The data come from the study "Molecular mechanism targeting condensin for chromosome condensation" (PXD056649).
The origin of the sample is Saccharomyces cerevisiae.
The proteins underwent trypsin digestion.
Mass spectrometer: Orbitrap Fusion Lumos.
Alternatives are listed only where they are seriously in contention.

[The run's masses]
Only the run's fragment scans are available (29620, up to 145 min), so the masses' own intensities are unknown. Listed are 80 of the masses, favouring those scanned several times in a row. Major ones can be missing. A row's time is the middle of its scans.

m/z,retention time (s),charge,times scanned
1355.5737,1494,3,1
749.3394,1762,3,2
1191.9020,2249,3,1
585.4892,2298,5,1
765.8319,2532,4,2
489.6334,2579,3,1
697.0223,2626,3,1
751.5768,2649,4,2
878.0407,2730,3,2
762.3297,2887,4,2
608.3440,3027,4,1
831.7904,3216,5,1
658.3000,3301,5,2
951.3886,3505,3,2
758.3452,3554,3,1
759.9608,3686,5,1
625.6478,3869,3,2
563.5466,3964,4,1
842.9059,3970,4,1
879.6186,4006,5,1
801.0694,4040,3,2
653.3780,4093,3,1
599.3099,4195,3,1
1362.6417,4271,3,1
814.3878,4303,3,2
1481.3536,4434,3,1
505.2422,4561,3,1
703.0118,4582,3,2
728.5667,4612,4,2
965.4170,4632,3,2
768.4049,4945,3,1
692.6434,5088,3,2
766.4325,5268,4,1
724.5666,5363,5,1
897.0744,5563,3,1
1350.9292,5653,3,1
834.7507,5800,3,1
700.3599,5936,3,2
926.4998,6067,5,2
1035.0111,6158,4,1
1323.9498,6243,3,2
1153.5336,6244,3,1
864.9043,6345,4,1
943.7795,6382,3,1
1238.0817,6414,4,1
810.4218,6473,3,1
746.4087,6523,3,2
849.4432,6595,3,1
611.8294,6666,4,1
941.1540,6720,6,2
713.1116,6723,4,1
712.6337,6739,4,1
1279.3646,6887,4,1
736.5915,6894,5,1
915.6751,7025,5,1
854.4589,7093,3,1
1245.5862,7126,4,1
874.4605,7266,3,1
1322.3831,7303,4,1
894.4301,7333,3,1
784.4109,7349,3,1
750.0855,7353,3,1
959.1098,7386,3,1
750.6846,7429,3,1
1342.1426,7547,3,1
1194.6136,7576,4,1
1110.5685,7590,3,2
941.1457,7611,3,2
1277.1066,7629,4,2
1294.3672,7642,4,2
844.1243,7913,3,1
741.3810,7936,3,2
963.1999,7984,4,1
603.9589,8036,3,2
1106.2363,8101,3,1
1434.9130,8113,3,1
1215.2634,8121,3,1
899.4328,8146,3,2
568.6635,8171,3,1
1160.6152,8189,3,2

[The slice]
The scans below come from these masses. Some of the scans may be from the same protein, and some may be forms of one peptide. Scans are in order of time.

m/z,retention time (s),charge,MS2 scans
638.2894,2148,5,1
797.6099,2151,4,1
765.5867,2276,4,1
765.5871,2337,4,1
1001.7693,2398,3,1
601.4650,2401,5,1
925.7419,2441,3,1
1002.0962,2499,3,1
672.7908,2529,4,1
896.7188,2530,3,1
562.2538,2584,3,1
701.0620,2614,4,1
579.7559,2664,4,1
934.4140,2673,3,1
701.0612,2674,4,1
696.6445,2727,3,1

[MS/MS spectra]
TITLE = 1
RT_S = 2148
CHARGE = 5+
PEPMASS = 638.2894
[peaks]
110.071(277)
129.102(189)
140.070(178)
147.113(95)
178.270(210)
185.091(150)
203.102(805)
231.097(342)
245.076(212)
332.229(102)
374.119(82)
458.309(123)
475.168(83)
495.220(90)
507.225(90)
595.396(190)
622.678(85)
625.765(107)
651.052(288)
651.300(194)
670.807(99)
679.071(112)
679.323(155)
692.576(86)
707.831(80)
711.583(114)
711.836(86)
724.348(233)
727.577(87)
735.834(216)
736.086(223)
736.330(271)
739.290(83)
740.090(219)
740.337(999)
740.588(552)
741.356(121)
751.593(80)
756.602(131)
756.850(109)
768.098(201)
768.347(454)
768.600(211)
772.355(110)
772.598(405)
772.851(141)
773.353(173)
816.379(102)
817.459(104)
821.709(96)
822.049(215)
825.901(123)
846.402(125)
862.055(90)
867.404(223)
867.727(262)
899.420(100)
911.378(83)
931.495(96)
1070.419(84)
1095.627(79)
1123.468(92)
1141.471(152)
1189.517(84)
Annotated peaks:
147.11 → y1 +K
332.23 → y2 +K(cam)
817.46 → y6
931.50 → y7 +N
724.35 → y12(2+)
821.71 → y21(3+)
867.40 → y22(3+) +H
231.10 → b2 +TE
475.17 → b4 +DE
1070.42 → b9
1141.47 → b10 +A
129.10 → y1-H2O
203.10 → a2
374.12 → internal EDE
495.22 → internal DEIH
110.07 → H immonium
822.05 → y21(3+) M+1
Potential peptides:
1. TEDEIHEDTAHLM(ox)TTSNNNSNNKNEK(cam)K (35%)
2. something unlisted (65%)
From: Shugoshin (SGO1, Q08490), if the peptide is right

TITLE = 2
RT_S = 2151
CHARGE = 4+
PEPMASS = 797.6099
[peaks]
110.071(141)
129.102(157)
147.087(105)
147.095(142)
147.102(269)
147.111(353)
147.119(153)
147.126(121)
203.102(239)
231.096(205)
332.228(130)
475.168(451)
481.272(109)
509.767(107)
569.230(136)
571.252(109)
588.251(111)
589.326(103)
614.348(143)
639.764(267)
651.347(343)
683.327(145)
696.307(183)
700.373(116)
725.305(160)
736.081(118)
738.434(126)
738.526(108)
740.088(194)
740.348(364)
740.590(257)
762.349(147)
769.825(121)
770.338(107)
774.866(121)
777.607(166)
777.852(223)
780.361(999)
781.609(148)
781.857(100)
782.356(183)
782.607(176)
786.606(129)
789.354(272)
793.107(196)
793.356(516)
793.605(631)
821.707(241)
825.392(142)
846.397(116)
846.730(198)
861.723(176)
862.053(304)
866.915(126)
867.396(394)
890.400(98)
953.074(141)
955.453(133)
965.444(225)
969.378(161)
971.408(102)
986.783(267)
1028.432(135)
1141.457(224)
Annotated peaks:
147.11 → y1 +K
332.23 → y2 +K(cam)
509.77 → y8(2+)
774.87 → y13(2+)
825.39 → y14(2+) +T
955.45 → y16(2+) +LM(ox)
740.35 → y19(3+) +TAH
821.71 → y21(3+) +ED
867.40 → y22(3+) +H
740.09 → y25(4+) +DEI
231.10 → b2 +TE
475.17 → b4 +DE
588.25 → b5 +I
725.31 → b6 +H
969.38 → b8 +ED
1141.46 → b10 +TA
639.76 → b11(2+) +H
696.31 → b12(2+) +L
769.83 → b13(2+) +M(ox)
971.41 → b17(2+)
1028.43 → b18(2+) +N
129.10 → y1-H2O
890.40 → y15-NH3(2+)
203.10 → a2
781.61 → p-CH4SO(4+)
793.11 → p-H2O(4+)
793.36 → p-NH3(4+)
110.07 → H immonium
781.86 → p-CH4SO(4+) M+1
793.61 → p-NH3(4+) M+1
Potential peptides:
1. TEDEIHEDTAHLM(ox)TTSNNNSNNKNEK(cam)K (70%)
2. TEDEIHEDTAHLM(ox)TTSNNNSNNK(cam)NEKK (5%)
3. something unlisted (25%)
Same sequence; the site is what is uncertain.
From: Shugoshin (SGO1, Q08490), if the peptide is right

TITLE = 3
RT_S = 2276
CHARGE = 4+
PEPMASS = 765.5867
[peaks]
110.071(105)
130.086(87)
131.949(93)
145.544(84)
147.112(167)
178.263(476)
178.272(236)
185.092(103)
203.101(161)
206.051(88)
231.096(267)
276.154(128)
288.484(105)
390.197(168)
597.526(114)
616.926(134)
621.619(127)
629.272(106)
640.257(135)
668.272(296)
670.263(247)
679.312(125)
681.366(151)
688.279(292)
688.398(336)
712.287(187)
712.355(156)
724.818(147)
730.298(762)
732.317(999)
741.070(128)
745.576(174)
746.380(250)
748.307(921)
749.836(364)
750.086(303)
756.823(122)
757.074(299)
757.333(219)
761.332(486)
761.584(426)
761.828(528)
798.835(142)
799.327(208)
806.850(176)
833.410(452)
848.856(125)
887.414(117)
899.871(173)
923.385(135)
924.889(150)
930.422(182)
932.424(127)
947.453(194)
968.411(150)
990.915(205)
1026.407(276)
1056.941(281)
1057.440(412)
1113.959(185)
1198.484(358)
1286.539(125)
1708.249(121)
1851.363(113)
Annotated peaks:
147.11 → y1 +K
276.15 → y2 +E
390.20 → y3 +N
746.38 → y6 +NNK
833.41 → y7 +S
947.45 → y8 +N
231.10 → b2 +TE
1026.41 → b8
1198.48 → b10 +TA
668.27 → b11(2+) +H
724.82 → b12(2+) +L
848.86 → b14(2+) +M(ox)T
1056.94 → b18(2+)
1113.96 → b19(2+) +N
130.09 → y1-NH3
930.42 → y8-NH3
990.92 → b17-H2O(2+)
203.10 → a2
761.33 → p-NH3(4+)
110.07 → H immonium
761.58 → p-NH3(4+) M+1
761.83 → p-NH3(4+) M+2
1057.44 → b18(2+) M+1
Potential peptides:
1. TEDEIH(cam)EDTAHLM(ox)TTSNNNSNNKNEK (15%)
2. TED(cam)EIHEDTAHLM(ox)TTSNNNSNNKNEK (5%)
3. TEDEIHED(cam)TAHLM(ox)TTSNNNSNNKNEK (5%)
4. TEDE(cam)IHEDTAHLM(ox)TTSNNNSNNKNEK (5%)
5. something unlisted (70%)
Same sequence; the site is what is uncertain.
From: Shugoshin (SGO1, Q08490), if the peptide is right

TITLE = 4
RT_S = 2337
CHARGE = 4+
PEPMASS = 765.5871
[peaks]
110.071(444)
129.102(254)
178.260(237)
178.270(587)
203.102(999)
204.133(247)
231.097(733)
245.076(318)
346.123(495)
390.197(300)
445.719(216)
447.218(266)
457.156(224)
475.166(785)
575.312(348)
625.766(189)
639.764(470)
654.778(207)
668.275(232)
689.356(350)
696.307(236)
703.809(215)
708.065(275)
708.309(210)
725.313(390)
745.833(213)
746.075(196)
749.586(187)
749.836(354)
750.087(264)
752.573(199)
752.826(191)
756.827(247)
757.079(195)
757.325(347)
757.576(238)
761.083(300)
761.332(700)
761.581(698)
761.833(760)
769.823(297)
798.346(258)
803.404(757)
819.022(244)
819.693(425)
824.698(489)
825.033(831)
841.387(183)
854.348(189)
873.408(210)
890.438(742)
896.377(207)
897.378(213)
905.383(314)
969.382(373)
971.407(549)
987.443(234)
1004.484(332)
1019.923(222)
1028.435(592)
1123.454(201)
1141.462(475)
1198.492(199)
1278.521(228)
Annotated peaks:
390.20 → y3 +NEK
575.31 → y4 +K(cam)
689.36 → y5 +N
803.40 → y6 +N
890.44 → y7 +S
445.72 → y7(2+)
1004.48 → y8 +N
824.70 → y21(3+)
708.07 → y24(4+) +DEI
231.10 → b2 +TE
346.12 → b3 +D
475.17 → b4 +E
725.31 → b6 +IH
854.35 → b7 +E
969.38 → b8 +D
1141.46 → b10 +TA
1278.52 → b11 +H
639.76 → b11(2+)
696.31 → b12(2+) +L
769.82 → b13(2+) +M(ox)
971.41 → b17(2+)
1028.44 → b18(2+) +N
129.10 → y1-H2O
873.41 → y7-NH3
987.44 → y8-NH3
752.83 → y13-NH3(2+)
457.16 → b4-H2O
1123.45 → b10-H2O
905.38 → b16-H2O(2+)
1019.92 → b18-NH3(2+)
203.10 → a2
749.59 → p-CH4SO(4+)
761.08 → p-H2O(4+)
761.33 → p-NH3(4+)
245.08 → internal ED
110.07 → H immonium
749.84 → p-CH4SO(4+) M+1
750.09 → p-CH4SO(4+) M+2
761.58 → p-NH3(4+) M+1
761.83 → p-NH3(4+) M+2
825.03 → y21(3+) M+1
Potential peptides:
1. TEDEIHEDTAHLM(ox)TTSNNNSNNK(cam)NEK (45%)
2. TEDEIHEDTAHLM(ox)TTSNNNSNNKNEK(cam) (20%)
3. TEDEIHEDTAHLM(ox)TTSNNNSNNKNE(cam)K (10%)
4. something unlisted (25%)
Same sequence; the site is what is uncertain.
From: Shugoshin (SGO1, Q08490), if the peptide is right

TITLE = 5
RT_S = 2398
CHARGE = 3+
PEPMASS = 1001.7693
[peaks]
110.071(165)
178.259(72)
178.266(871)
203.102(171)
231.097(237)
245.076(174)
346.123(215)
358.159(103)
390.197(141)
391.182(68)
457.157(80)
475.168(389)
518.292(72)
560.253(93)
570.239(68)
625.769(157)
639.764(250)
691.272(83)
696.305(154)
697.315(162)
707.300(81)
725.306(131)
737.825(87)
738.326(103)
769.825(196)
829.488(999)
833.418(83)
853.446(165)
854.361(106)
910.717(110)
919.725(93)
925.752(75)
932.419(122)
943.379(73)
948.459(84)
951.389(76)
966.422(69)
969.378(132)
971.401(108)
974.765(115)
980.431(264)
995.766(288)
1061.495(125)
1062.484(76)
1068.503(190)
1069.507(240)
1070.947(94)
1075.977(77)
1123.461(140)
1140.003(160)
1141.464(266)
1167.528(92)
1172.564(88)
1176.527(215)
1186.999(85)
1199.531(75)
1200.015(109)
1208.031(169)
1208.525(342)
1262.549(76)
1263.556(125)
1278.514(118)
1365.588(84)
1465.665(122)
Annotated peaks:
390.20 → y3 +NEK
518.29 → y4 +K
833.42 → y7 +SNN
1062.48 → y9 +NN(deam)
1176.53 → y10 +N
1263.56 → y11 +S
1465.67 → y13 +TT
1140.00 → y20(2+)
1208.53 → y21(2+) +H
231.10 → b2 +TE
346.12 → b3 +D
475.17 → b4 +E
725.31 → b6 +IH
854.36 → b7 +E
969.38 → b8 +D
1141.46 → b10 +TA
1278.51 → b11 +H
639.76 → b11(2+)
696.31 → b12(2+) +L
769.83 → b13(2+) +M(ox)
971.40 → b17(2+)
1199.53 → y21-H2O(2+)
1200.02 → y21-NH3(2+)
457.16 → b4-H2O
570.24 → b5-H2O
707.30 → b6-H2O
1123.46 → b10-H2O
203.10 → a2
697.32 → a6
980.43 → p-CH4SO(3+)
995.77 → p-H2O(3+)
245.08 → internal ED
358.16 → internal DEI
110.07 → H immonium
Potential peptides:
1. TEDEIHEDTAHLM(ox)TTSNNN(deam)SNNKNEK (40%)
2. TEDEIHEDTAHLM(ox)TTSN(deam)NNSNNKNEK (25%)
3. TEDEIHEDTAHLM(ox)TTSNN(deam)NSNNKNEK (20%)
4. TEDEIHEDTAHLM(ox)TTSNNNSNN(deam)KNEK (10%)
Same sequence; the site is what is uncertain.
From: Shugoshin (SGO1, Q08490)

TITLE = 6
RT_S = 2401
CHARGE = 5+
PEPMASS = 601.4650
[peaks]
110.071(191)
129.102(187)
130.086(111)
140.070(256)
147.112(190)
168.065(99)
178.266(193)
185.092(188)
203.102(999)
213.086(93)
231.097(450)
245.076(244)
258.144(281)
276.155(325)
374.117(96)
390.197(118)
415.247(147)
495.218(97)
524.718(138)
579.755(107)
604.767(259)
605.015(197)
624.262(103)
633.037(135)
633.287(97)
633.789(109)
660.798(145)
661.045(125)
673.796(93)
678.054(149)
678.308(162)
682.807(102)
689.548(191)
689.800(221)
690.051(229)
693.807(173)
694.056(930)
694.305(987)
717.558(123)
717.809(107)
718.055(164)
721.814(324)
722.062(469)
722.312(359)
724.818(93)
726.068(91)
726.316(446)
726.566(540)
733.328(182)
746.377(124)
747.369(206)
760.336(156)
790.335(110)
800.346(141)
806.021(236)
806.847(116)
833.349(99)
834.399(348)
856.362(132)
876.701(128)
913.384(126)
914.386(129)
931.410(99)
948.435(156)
Annotated peaks:
147.11 → y1 +K
276.16 → y2 +E
390.20 → y3 +N
747.37 → y6 +NN(deam)K
834.40 → y7 +S
948.44 → y8 +N
682.81 → y12(2+)
733.33 → y13(2+) +T
806.85 → y14(2+) +M(ox)
760.34 → y20(3+)
806.02 → y21(3+) +H
231.10 → b2 +TE
914.39 → b16(2+)
129.10 → y1-H2O
130.09 → y1-NH3
258.14 → y2-H2O
931.41 → y8-NH3
579.76 → y10-H2O(2+)
673.80 → y12-H2O(2+)
724.82 → y13-NH3(2+)
213.09 → b2-H2O
203.10 → a2
374.12 → internal EDE
495.22 → internal DEIH
110.07 → H immonium
Potential peptides:
1. TEDEIHEDTAHLM(ox)TTSNNNSNN(deam)KNEK (40%)
2. TEDEIHEDTAHLM(ox)TTSNNNSN(deam)NKNEK (35%)
3. TEDEIHEDTAHLM(ox)TTSNNNSNNKN(deam)EK (10%)
4. TEDEIHEDTAHLM(ox)TTSNNN(deam)SNNKNEK (5%)
Same sequence; the site is what is uncertain.
From: Shugoshin (SGO1, Q08490)

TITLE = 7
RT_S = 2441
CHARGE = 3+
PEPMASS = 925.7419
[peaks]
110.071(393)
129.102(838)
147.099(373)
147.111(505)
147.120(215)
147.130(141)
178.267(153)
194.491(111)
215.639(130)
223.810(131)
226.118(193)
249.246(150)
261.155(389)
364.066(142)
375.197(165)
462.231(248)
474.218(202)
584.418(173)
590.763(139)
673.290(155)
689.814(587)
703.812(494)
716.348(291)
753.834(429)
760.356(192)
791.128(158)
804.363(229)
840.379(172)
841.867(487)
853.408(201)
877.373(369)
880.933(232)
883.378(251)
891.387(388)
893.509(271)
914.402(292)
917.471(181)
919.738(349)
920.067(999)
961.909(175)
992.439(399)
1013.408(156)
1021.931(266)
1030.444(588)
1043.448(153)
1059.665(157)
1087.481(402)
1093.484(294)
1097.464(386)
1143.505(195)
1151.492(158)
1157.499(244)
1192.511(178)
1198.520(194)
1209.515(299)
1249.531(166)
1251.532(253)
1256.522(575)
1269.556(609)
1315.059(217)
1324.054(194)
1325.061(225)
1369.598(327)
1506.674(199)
Annotated peaks:
147.11 → y1 +K
261.16 → y2 +N
375.20 → y3 +N
462.23 → y4 +S
804.36 → y7 +NNN
891.39 → y8 +S
992.44 → y9 +T
1093.48 → y10 +T
1256.52 → y11 +M(diox)
1369.60 → y12 +L
1506.67 → y13 +H
753.83 → y13(2+)
961.91 → y17(2+)
1030.44 → y18(2+) +H
1151.49 → y20(2+) +EI
1324.05 → y23(2+) +TED
474.22 → b4
716.35 → b6 +EI
853.41 → b7 +H
1097.46 → b9 +ED
1198.52 → b10 +T
1269.56 → b11 +A
703.81 → b12(2+) +H
760.36 → b13(2+) +L
841.87 → b14(2+) +M(diox)
1043.45 → b18(2+)
1157.50 → b20(2+) +NN
1315.06 → b23(2+) +SNN
129.10 → y1-H2O
673.29 → y6-NH3
1021.93 → y18-NH3(2+)
590.76 → b10-H2O(2+)
1251.53 → b11-H2O
883.38 → b15-H2O(2+)
1192.51 → b21-NH3(2+)
1249.53 → b22-NH3(2+)
919.74 → p-H2O(3+)
920.07 → p-NH3(3+)
110.07 → H immonium
Potential peptides:
1. KTEDEIHEDTAHLM(diox)TTSNNNSNNK (90%)
From: Shugoshin (SGO1, Q08490)

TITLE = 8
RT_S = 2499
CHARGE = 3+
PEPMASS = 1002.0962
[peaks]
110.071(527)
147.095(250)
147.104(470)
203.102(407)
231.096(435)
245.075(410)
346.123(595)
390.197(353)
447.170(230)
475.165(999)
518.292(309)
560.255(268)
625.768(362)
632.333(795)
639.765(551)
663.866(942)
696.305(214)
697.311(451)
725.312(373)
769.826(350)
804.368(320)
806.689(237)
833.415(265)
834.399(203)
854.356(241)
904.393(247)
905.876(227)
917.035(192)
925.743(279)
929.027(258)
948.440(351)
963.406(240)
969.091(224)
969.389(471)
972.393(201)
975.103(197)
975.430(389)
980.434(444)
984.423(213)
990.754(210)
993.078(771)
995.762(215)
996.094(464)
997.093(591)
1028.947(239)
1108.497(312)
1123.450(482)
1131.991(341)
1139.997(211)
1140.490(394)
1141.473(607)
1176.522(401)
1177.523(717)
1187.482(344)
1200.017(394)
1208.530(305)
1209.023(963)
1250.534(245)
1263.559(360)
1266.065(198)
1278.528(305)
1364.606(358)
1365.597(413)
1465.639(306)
Annotated peaks:
390.20 → y3 +NEK
518.29 → y4 +K
632.33 → y5 +N
834.40 → y7 +SN(deam)
948.44 → y8 +N
1176.52 → y10 +NN
1263.56 → y11 +S
1364.61 → y12 +T
1465.64 → y13 +T
1140.00 → y20(2+)
1208.53 → y21(2+) +H
231.10 → b2 +TE
346.12 → b3 +D
475.17 → b4 +E
725.31 → b6 +IH
854.36 → b7 +E
969.39 → b8 +D
1141.47 → b10 +TA
1278.53 → b11 +H
639.77 → b11(2+)
696.31 → b12(2+) +L
769.83 → b13(2+) +M(ox)
1200.02 → y21-NH3(2+)
1123.45 → b10-H2O
203.10 → a2
447.17 → a4
697.31 → a6
1250.53 → a11
980.43 → p-CH4SO(3+)
995.76 → p-H2O(3+)
996.09 → p-NH3(3+)
245.08 → internal ED
110.07 → H immonium
1140.49 → y20(2+) M+1
1177.52 → y10 M+1
1209.02 → y21(2+) M+1
Potential peptides:
1. TEDEIHEDTAHLM(ox)TTSNNNSN(deam)NKNEK with an M+1 precursor (70%)
2. TEDEIHEDTAHLM(ox)TTSNN(deam)NSN(deam)NKNEK (5%)
3. something unlisted (25%)
From: Shugoshin (SGO1, Q08490), if the peptide is right

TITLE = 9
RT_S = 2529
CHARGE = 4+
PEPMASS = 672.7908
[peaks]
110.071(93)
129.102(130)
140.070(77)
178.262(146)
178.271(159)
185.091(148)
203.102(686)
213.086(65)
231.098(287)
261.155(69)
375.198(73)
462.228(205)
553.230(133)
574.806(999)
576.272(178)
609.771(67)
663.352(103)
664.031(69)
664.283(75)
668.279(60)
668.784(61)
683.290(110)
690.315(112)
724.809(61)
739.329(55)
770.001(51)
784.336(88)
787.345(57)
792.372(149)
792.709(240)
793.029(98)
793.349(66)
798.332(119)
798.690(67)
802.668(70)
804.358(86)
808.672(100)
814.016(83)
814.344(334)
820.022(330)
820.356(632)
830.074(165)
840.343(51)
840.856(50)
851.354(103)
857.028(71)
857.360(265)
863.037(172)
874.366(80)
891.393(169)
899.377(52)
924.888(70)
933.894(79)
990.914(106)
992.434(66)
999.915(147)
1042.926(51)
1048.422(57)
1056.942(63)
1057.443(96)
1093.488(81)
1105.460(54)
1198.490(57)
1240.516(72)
Annotated peaks:
261.16 → y2 +NK
375.20 → y3 +N
462.23 → y4 +S
576.27 → y5 +N
690.32 → y6 +N
804.36 → y7 +N
891.39 → y8 +S
992.43 → y9 +T
1093.49 → y10 +T
1240.52 → y11 +M(ox)
820.02 → y21(3+)
863.04 → y22(3+) +E
231.10 → b2 +TE
1198.49 → b10
668.28 → b11(2+) +H
724.81 → b12(2+) +L
798.33 → b13(2+) +M(ox)
899.38 → b15(2+) +TT
999.92 → b17(2+) +SN
1056.94 → b18(2+) +N
129.10 → y1-H2O
787.35 → y7-NH3
874.37 → y8-NH3
668.78 → y12-NH3(2+)
213.09 → b2-H2O
933.89 → b16-H2O(2+)
990.91 → b17-H2O(2+)
1048.42 → b18-NH3(2+)
1105.46 → b19-NH3(2+)
203.10 → a2
110.07 → H immonium
820.36 → y21(3+) M+1
1057.44 → b18(2+) M+1
Potential peptides:
1. TEDEIH(cam)EDTAHLM(ox)TTSNNNSNNK (30%)
2. TEDEIHED(cam)TAHLM(ox)TTSNNNSNNK (10%)
3. TED(cam)EIHEDTAHLM(ox)TTSNNNSNNK (10%)
4. TEDEIHEDTAH(cam)LM(ox)TTSNNNSNNK (10%)
5. something unlisted (40%)
Same sequence; the site is what is uncertain.
From: Shugoshin (SGO1, Q08490), if the peptide is right

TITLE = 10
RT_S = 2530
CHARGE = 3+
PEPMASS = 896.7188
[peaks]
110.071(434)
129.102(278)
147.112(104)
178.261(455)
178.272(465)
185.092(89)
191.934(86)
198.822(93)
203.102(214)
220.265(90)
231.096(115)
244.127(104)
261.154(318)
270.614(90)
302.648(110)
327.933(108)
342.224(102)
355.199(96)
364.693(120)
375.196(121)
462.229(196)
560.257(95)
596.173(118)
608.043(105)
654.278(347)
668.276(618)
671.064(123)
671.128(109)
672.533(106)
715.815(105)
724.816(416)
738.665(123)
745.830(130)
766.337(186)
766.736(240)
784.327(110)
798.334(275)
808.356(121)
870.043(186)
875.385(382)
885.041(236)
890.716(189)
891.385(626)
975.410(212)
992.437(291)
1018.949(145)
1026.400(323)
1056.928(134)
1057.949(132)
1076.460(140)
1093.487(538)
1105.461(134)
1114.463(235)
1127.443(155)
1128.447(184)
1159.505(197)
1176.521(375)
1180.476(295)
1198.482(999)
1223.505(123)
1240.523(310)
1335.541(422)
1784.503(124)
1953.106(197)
Annotated peaks:
147.11 → y1 +K
261.15 → y2 +N
375.20 → y3 +N
462.23 → y4 +S
891.39 → y8
992.44 → y9 +T
1093.49 → y10 +T
1240.52 → y11 +M(ox)
745.83 → y13(2+) +HL
231.10 → b2 +TE
1026.40 → b8
1127.44 → b9 +T
1198.48 → b10 +A
1335.54 → b11 +H
668.28 → b11(2+)
724.82 → b12(2+) +L
798.33 → b13(2+) +M(ox)
1056.93 → b18(2+)
129.10 → y1-H2O
244.13 → y2-NH3
975.41 → y9-NH3
1076.46 → y10-NH3
1176.52 → y11-CH4SO
1223.51 → y11-NH3
1180.48 → b10-H2O
715.82 → b12-H2O(2+)
1105.46 → b19-NH3(2+)
203.10 → a2
875.39 → p-CH4SO(3+)
890.72 → p-H2O(3+)
110.07 → H immonium
1128.45 → b9 M+1
Potential peptides:
1. TEDEIH(cam)EDTAHLM(ox)TTSNNNSNNK (35%)
2. TEDEIHED(cam)TAHLM(ox)TTSNNNSNNK (10%)
3. TED(cam)EIHEDTAHLM(ox)TTSNNNSNNK (10%)
4. TEDEIHE(cam)DTAHLM(ox)TTSNNNSNNK (10%)
5. something unlisted (35%)
Same sequence; the site is what is uncertain.
From: Shugoshin (SGO1, Q08490), if the peptide is right

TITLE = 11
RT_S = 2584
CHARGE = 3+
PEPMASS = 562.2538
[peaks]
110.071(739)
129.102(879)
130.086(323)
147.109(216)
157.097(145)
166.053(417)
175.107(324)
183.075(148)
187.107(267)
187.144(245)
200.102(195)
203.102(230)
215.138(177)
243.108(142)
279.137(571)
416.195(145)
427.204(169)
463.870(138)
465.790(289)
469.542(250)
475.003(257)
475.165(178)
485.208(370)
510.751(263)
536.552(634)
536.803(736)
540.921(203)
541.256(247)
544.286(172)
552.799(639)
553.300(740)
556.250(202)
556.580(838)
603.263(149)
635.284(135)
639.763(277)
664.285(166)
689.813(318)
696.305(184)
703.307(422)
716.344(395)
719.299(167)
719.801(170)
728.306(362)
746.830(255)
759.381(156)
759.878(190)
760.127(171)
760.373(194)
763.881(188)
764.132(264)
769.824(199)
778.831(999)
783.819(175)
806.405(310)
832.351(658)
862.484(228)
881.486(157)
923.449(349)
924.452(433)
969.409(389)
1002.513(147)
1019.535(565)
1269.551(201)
Against scan 7, the neutral mass is about 1090.46 Da lighter. Shared peaks include scan 7's b6 and b11. Shifted by that mass, divided by the ion's charge: scan 7's y11 to 166.05 (y1 here), y12 to 279.14 (y2 here), y18(2+) to 485.21 (y8(2+) here), y23(2+) to 778.83 (y13(2+) here).
Annotated peaks:
166.05 → y1 +M(ox)
279.14 → y2 +L
416.20 → y3 +H
703.31 → y6 +DTA
832.35 → y7 +E
969.41 → y8 +H
485.21 → y8(2+)
728.31 → y12(2+)
778.83 → y13(2+) +T
603.26 → b5
716.34 → b6 +I
427.20 → b7(2+) +H
1269.55 → b11
635.28 → b11(2+)
215.14 → y2-CH4SO
696.31 → y12-CH4SO(2+)
719.30 → y12-H2O(2+)
746.83 → y13-CH4SO(2+)
769.82 → y13-H2O(2+)
540.92 → p-CH4SO(3+)
556.25 → p-H2O(3+)
556.58 → p-NH3(3+)
475.17 → internal TEDE
110.07 → H immonium
541.26 → p-CH4SO(3+) M+1
719.80 → y12-H2O(2+) M+1
Potential peptides:
1. KTEDEIHEDTAHLM(ox) (99%)
From: Shugoshin (SGO1, Q08490)

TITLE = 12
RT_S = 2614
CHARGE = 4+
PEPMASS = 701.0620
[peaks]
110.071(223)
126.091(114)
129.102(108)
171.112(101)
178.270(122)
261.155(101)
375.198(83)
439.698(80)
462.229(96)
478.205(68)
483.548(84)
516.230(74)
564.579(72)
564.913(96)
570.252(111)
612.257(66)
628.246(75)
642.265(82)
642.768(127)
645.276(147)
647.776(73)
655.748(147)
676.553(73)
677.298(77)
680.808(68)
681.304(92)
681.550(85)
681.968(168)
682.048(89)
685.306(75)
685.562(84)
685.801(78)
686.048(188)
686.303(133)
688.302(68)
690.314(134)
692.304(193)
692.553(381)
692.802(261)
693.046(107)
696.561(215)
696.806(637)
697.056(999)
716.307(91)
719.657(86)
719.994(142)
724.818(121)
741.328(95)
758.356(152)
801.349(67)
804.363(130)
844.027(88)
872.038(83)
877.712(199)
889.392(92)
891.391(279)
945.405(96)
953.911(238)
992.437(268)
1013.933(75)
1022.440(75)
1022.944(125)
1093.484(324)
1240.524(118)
Against scan 7, the neutral mass is about 26.02 Da heavier. Shared peaks include that scan's y2, y3, y4, y7, y8, y9 and y10.
Annotated peaks:
261.16 → y2 +NK
375.20 → y3 +N
462.23 → y4 +S
690.31 → y6 +NN
804.36 → y7 +N
891.39 → y8 +S
992.44 → y9 +T
1093.48 → y10 +T
677.30 → y12(2+) +LM(ox)
889.39 → y16(2+)
953.91 → y17(2+) +E
1022.44 → y18(2+) +H
681.97 → y18(3+)
719.66 → y19(3+) +I
844.03 → y22(3+) +EDE
877.71 → y23(3+) +T
171.11 → b1 +(ac)-K
516.23 → b4 +TED
645.28 → b5 +E
758.36 → b6 +I
1240.52 → b10
724.82 → b12(2+) +AH
483.55 → b12(3+)
129.10 → y1-H2O
945.41 → y17-NH3(2+)
1013.93 → y18-NH3(2+)
628.25 → b5-NH3
741.33 → b6-NH3
439.70 → b7-NH3(2+)
612.26 → b10-NH3(2+)
647.78 → b11-NH3(2+)
716.31 → b12-NH3(2+)
696.56 → p-H2O(4+)
696.81 → p-NH3(4+)
110.07 → H immonium
697.06 → p-NH3(4+) M+1
719.99 → y19(3+) M+1
1022.94 → y18(2+) M+1
Potential peptides:
1. (ac)-KTEDEIHEDTAHLM(ox)TTSNNNSNNK (90%)
From: Shugoshin (SGO1, Q08490)

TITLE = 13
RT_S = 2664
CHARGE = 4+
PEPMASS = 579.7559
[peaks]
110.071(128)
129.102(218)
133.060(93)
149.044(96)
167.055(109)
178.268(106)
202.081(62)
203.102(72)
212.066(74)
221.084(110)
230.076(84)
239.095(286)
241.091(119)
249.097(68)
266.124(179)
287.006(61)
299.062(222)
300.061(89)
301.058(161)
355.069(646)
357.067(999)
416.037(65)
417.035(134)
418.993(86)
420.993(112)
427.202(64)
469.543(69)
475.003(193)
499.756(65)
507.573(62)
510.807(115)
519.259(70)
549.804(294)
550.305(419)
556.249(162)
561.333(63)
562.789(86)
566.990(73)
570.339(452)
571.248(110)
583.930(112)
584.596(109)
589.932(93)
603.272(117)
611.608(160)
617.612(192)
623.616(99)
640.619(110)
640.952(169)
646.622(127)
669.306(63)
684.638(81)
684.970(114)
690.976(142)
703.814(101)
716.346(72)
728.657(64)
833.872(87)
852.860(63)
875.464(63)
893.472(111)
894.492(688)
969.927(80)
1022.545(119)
Annotated peaks:
133.06 → y1 +N
716.35 → b6
427.20 → b7(2+) +H
703.81 → b12(2+)
469.54 → b12(3+)
833.87 → b14(2+) +LM(ox)
556.25 → b14(3+)
589.93 → b15(3+) +T
623.62 → b16(3+) +T
728.66 → b19(3+) +SNN
230.08 → y2-NH3
969.93 → b17-NH3(2+)
110.07 → H immonium
Potential peptides:
1. KTEDEIHEDTAHLM(ox)TTSNNN (75%)
2. something unlisted (25%)
From: Shugoshin (SGO1, Q08490), if the peptide is right

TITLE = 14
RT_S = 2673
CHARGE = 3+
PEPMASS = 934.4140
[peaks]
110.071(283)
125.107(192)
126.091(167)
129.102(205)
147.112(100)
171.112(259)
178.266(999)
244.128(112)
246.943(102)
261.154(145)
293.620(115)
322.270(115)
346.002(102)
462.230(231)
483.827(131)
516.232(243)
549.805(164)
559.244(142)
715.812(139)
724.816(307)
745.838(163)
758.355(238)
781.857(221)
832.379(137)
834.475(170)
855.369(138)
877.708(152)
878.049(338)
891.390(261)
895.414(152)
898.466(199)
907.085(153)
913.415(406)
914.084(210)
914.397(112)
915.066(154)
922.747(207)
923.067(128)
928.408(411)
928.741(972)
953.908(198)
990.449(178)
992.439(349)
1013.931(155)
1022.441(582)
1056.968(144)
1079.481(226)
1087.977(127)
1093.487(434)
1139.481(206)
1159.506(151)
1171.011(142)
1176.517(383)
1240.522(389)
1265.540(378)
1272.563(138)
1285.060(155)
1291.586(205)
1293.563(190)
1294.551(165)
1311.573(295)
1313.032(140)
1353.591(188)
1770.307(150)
The same neutral mass as scan 12, at another charge. The peaks in common include that scan's y2, y4, y8, y9, y10, y17(2+), y18(2+) and y23(3+).
Annotated peaks:
147.11 → y1 +K
261.15 → y2 +N
462.23 → y4 +SN
891.39 → y8
992.44 → y9 +T
1093.49 → y10 +T
1353.59 → y12 +LM(ox)
745.84 → y13(2+) +H
953.91 → y17(2+)
1022.44 → y18(2+) +H
1265.54 → y22(2+)
877.71 → y23(3+) +T
171.11 → b1 +(ac)-K
516.23 → b4 +TED
758.36 → b6 +EI
895.41 → b7 +H
1139.48 → b9 +ED
1240.52 → b10 +T
1311.57 → b11 +A
724.82 → b12(2+) +H
129.10 → y1-H2O
244.13 → y2-NH3
559.24 → y5-NH3
1176.52 → y11-CH4SO
1013.93 → y18-NH3(2+)
1293.56 → b11-H2O
1294.55 → b11-NH3
715.81 → b12-H2O(2+)
928.41 → p-H2O(3+)
928.74 → p-NH3(3+)
110.07 → H immonium
878.05 → y23(3+) M+1
Potential peptides:
1. (ac)-KTEDEIHEDTAHLM(ox)TTSNNNSNNK (80%)
2. something unlisted (20%)
From: Shugoshin (SGO1, Q08490), if the peptide is right

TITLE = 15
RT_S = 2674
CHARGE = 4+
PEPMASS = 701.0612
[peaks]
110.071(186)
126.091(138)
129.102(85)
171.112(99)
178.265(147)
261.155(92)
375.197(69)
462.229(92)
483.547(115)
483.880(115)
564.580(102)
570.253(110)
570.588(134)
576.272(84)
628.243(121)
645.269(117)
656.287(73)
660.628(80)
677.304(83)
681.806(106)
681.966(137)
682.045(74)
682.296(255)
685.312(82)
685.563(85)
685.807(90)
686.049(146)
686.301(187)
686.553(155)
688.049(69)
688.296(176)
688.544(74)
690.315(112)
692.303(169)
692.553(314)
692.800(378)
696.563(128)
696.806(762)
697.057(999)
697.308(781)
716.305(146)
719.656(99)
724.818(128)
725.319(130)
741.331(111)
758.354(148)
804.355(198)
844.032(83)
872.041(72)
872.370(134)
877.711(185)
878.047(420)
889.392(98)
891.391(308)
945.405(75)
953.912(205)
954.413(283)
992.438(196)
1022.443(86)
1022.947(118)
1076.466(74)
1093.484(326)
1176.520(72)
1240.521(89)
The same precursor as scan 12. Recurring here: scan 12's y12(2+), y16(2+), y17(2+), y18(2+), y18(3+), y19(3+), y22(3+) and y23(3+).
Annotated peaks:
261.16 → y2 +NK
375.20 → y3 +N
462.23 → y4 +S
576.27 → y5 +N
690.32 → y6 +N
804.36 → y7 +N
891.39 → y8 +S
992.44 → y9 +T
1093.48 → y10 +T
677.30 → y12(2+) +LM(ox)
889.39 → y16(2+)
953.91 → y17(2+) +E
1022.44 → y18(2+) +H
681.97 → y18(3+)
719.66 → y19(3+) +I
844.03 → y22(3+) +EDE
877.71 → y23(3+) +T
171.11 → b1 +(ac)-K
645.27 → b5
758.35 → b6 +I
1240.52 → b10
656.29 → b11(2+) +A
724.82 → b12(2+) +H
483.55 → b12(3+)
129.10 → y1-H2O
1076.47 → y10-NH3
1176.52 → y11-CH4SO
945.41 → y17-NH3(2+)
628.24 → b5-NH3
741.33 → b6-NH3
716.31 → b12-NH3(2+)
696.56 → p-H2O(4+)
696.81 → p-NH3(4+)
110.07 → H immonium
483.88 → b12(3+) M+1
682.30 → y18(3+) M+1
697.06 → p-NH3(4+) M+1
697.31 → p-NH3(4+) M+2
725.32 → b12(2+) M+1
878.05 → y23(3+) M+1
954.41 → y17(2+) M+1
1022.95 → y18(2+) M+1
Potential peptides:
1. (ac)-KTEDEIHEDTAHLM(ox)TTSNNNSNNK (85%)
2. something unlisted (15%)
From: Shugoshin (SGO1, Q08490)

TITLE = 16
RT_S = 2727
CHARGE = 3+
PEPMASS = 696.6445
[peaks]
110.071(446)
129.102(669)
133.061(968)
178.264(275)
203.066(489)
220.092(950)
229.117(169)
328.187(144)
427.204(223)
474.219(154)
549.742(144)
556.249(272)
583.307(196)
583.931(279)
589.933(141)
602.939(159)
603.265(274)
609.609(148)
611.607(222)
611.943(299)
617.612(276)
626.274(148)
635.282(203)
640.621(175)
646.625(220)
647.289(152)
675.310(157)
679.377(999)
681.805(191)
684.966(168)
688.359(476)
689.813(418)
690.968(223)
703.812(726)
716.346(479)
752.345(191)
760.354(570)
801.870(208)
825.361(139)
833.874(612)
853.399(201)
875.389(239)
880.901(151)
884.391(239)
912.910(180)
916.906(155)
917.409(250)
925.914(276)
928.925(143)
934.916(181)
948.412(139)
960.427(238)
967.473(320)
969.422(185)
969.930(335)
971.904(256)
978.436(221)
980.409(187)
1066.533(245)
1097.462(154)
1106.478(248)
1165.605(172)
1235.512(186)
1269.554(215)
Relative to scan 11, this peptide measures about 403.17 Da heavier. The peaks in common include scan 11's b5, b6, b7(2+), b11 and b11(2+). Shifted by that mass, divided by the ion's charge: that scan's y6 to 1106.48 (y10 here), y7 to 1235.51 (y11 here), y13(2+) to 980.41 (y17(2+) here).
Annotated peaks:
133.06 → y1 +N
220.09 → y2 +S
1106.48 → y10
1235.51 → y11 +E
980.41 → y17(2+)
474.22 → b4
603.27 → b5 +E
716.35 → b6 +I
853.40 → b7 +H
427.20 → b7(2+)
1097.46 → b9 +ED
1269.55 → b11 +TA
635.28 → b11(2+)
703.81 → b12(2+) +H
760.35 → b13(2+) +L
833.87 → b14(2+) +M(ox)
884.39 → b15(2+) +T
934.92 → b16(2+) +T
978.44 → b17(2+) +S
203.07 → y2-NH3
948.41 → y17-CH4SO(2+)
971.90 → y17-NH3(2+)
626.27 → b11-H2O(2+)
825.36 → b14-NH3(2+)
875.39 → b15-H2O(2+)
925.91 → b16-H2O(2+)
969.42 → b17-H2O(2+)
969.93 → b17-NH3(2+)
675.31 → p-CH4SO(3+)
690.97 → p-NH3(3+)
110.07 → H immonium
Potential peptides:
1. KTEDEIHEDTAHLM(ox)TTSN (99%)
From: Shugoshin (SGO1, Q08490)

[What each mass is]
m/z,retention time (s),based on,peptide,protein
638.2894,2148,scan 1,TEDEIHEDTAHLM(ox)TTSNNNSNNKNEK(cam)K (only a guess),"SGO1, if the peptide is right"
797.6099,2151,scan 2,TEDEIHEDTAHLM(ox)TTSNNNSNNKNEK(cam)K (uncertain),"SGO1, if the peptide is right"
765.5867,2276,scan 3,TEDEIH(cam)EDTAHLM(ox)TTSNNNSNNKNEK (only a guess),"SGO1, if the peptide is right"
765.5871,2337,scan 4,TEDEIHEDTAHLM(ox)TTSNNNSNNK(cam)NEK (only a guess),"SGO1, if the peptide is right"
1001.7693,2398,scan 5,TEDEIHEDTAHLM(ox)TTSNNN(deam)SNNKNEK (site uncertain),SGO1
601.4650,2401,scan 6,TEDEIHEDTAHLM(ox)TTSNNNSNN(deam)KNEK (site uncertain),SGO1
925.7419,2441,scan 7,KTEDEIHEDTAHLM(diox)TTSNNNSNNK,SGO1
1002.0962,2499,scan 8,TEDEIHEDTAHLM(ox)TTSNNNSN(deam)NKNEK with an M+1 precursor (uncertain),"SGO1, if the peptide is right"
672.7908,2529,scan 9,TEDEIH(cam)EDTAHLM(ox)TTSNNNSNNK (only a guess),"SGO1, if the peptide is right"
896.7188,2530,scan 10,TEDEIH(cam)EDTAHLM(ox)TTSNNNSNNK (only a guess),"SGO1, if the peptide is right"
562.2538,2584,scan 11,KTEDEIHEDTAHLM(ox),SGO1
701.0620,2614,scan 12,(ac)-KTEDEIHEDTAHLM(ox)TTSNNNSNNK,SGO1
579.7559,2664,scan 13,KTEDEIHEDTAHLM(ox)TTSNNN (uncertain),"SGO1, if the peptide is right"
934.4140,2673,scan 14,(ac)-KTEDEIHEDTAHLM(ox)TTSNNNSNNK (uncertain),"SGO1, if the peptide is right"
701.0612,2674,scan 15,(ac)-KTEDEIHEDTAHLM(ox)TTSNNNSNNK,SGO1
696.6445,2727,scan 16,KTEDEIHEDTAHLM(ox)TTSN,SGO1

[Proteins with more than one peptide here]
- Scans 5, 6, 7, 11, 12, 15 and 16: 4 peptides of Shugoshin (SGO1, Q08490). These scans cover residues 449-475 of its 590 residues. Scans 1, 2, 3, 4, 8, 9, 10, 13 and 14 may belong here too.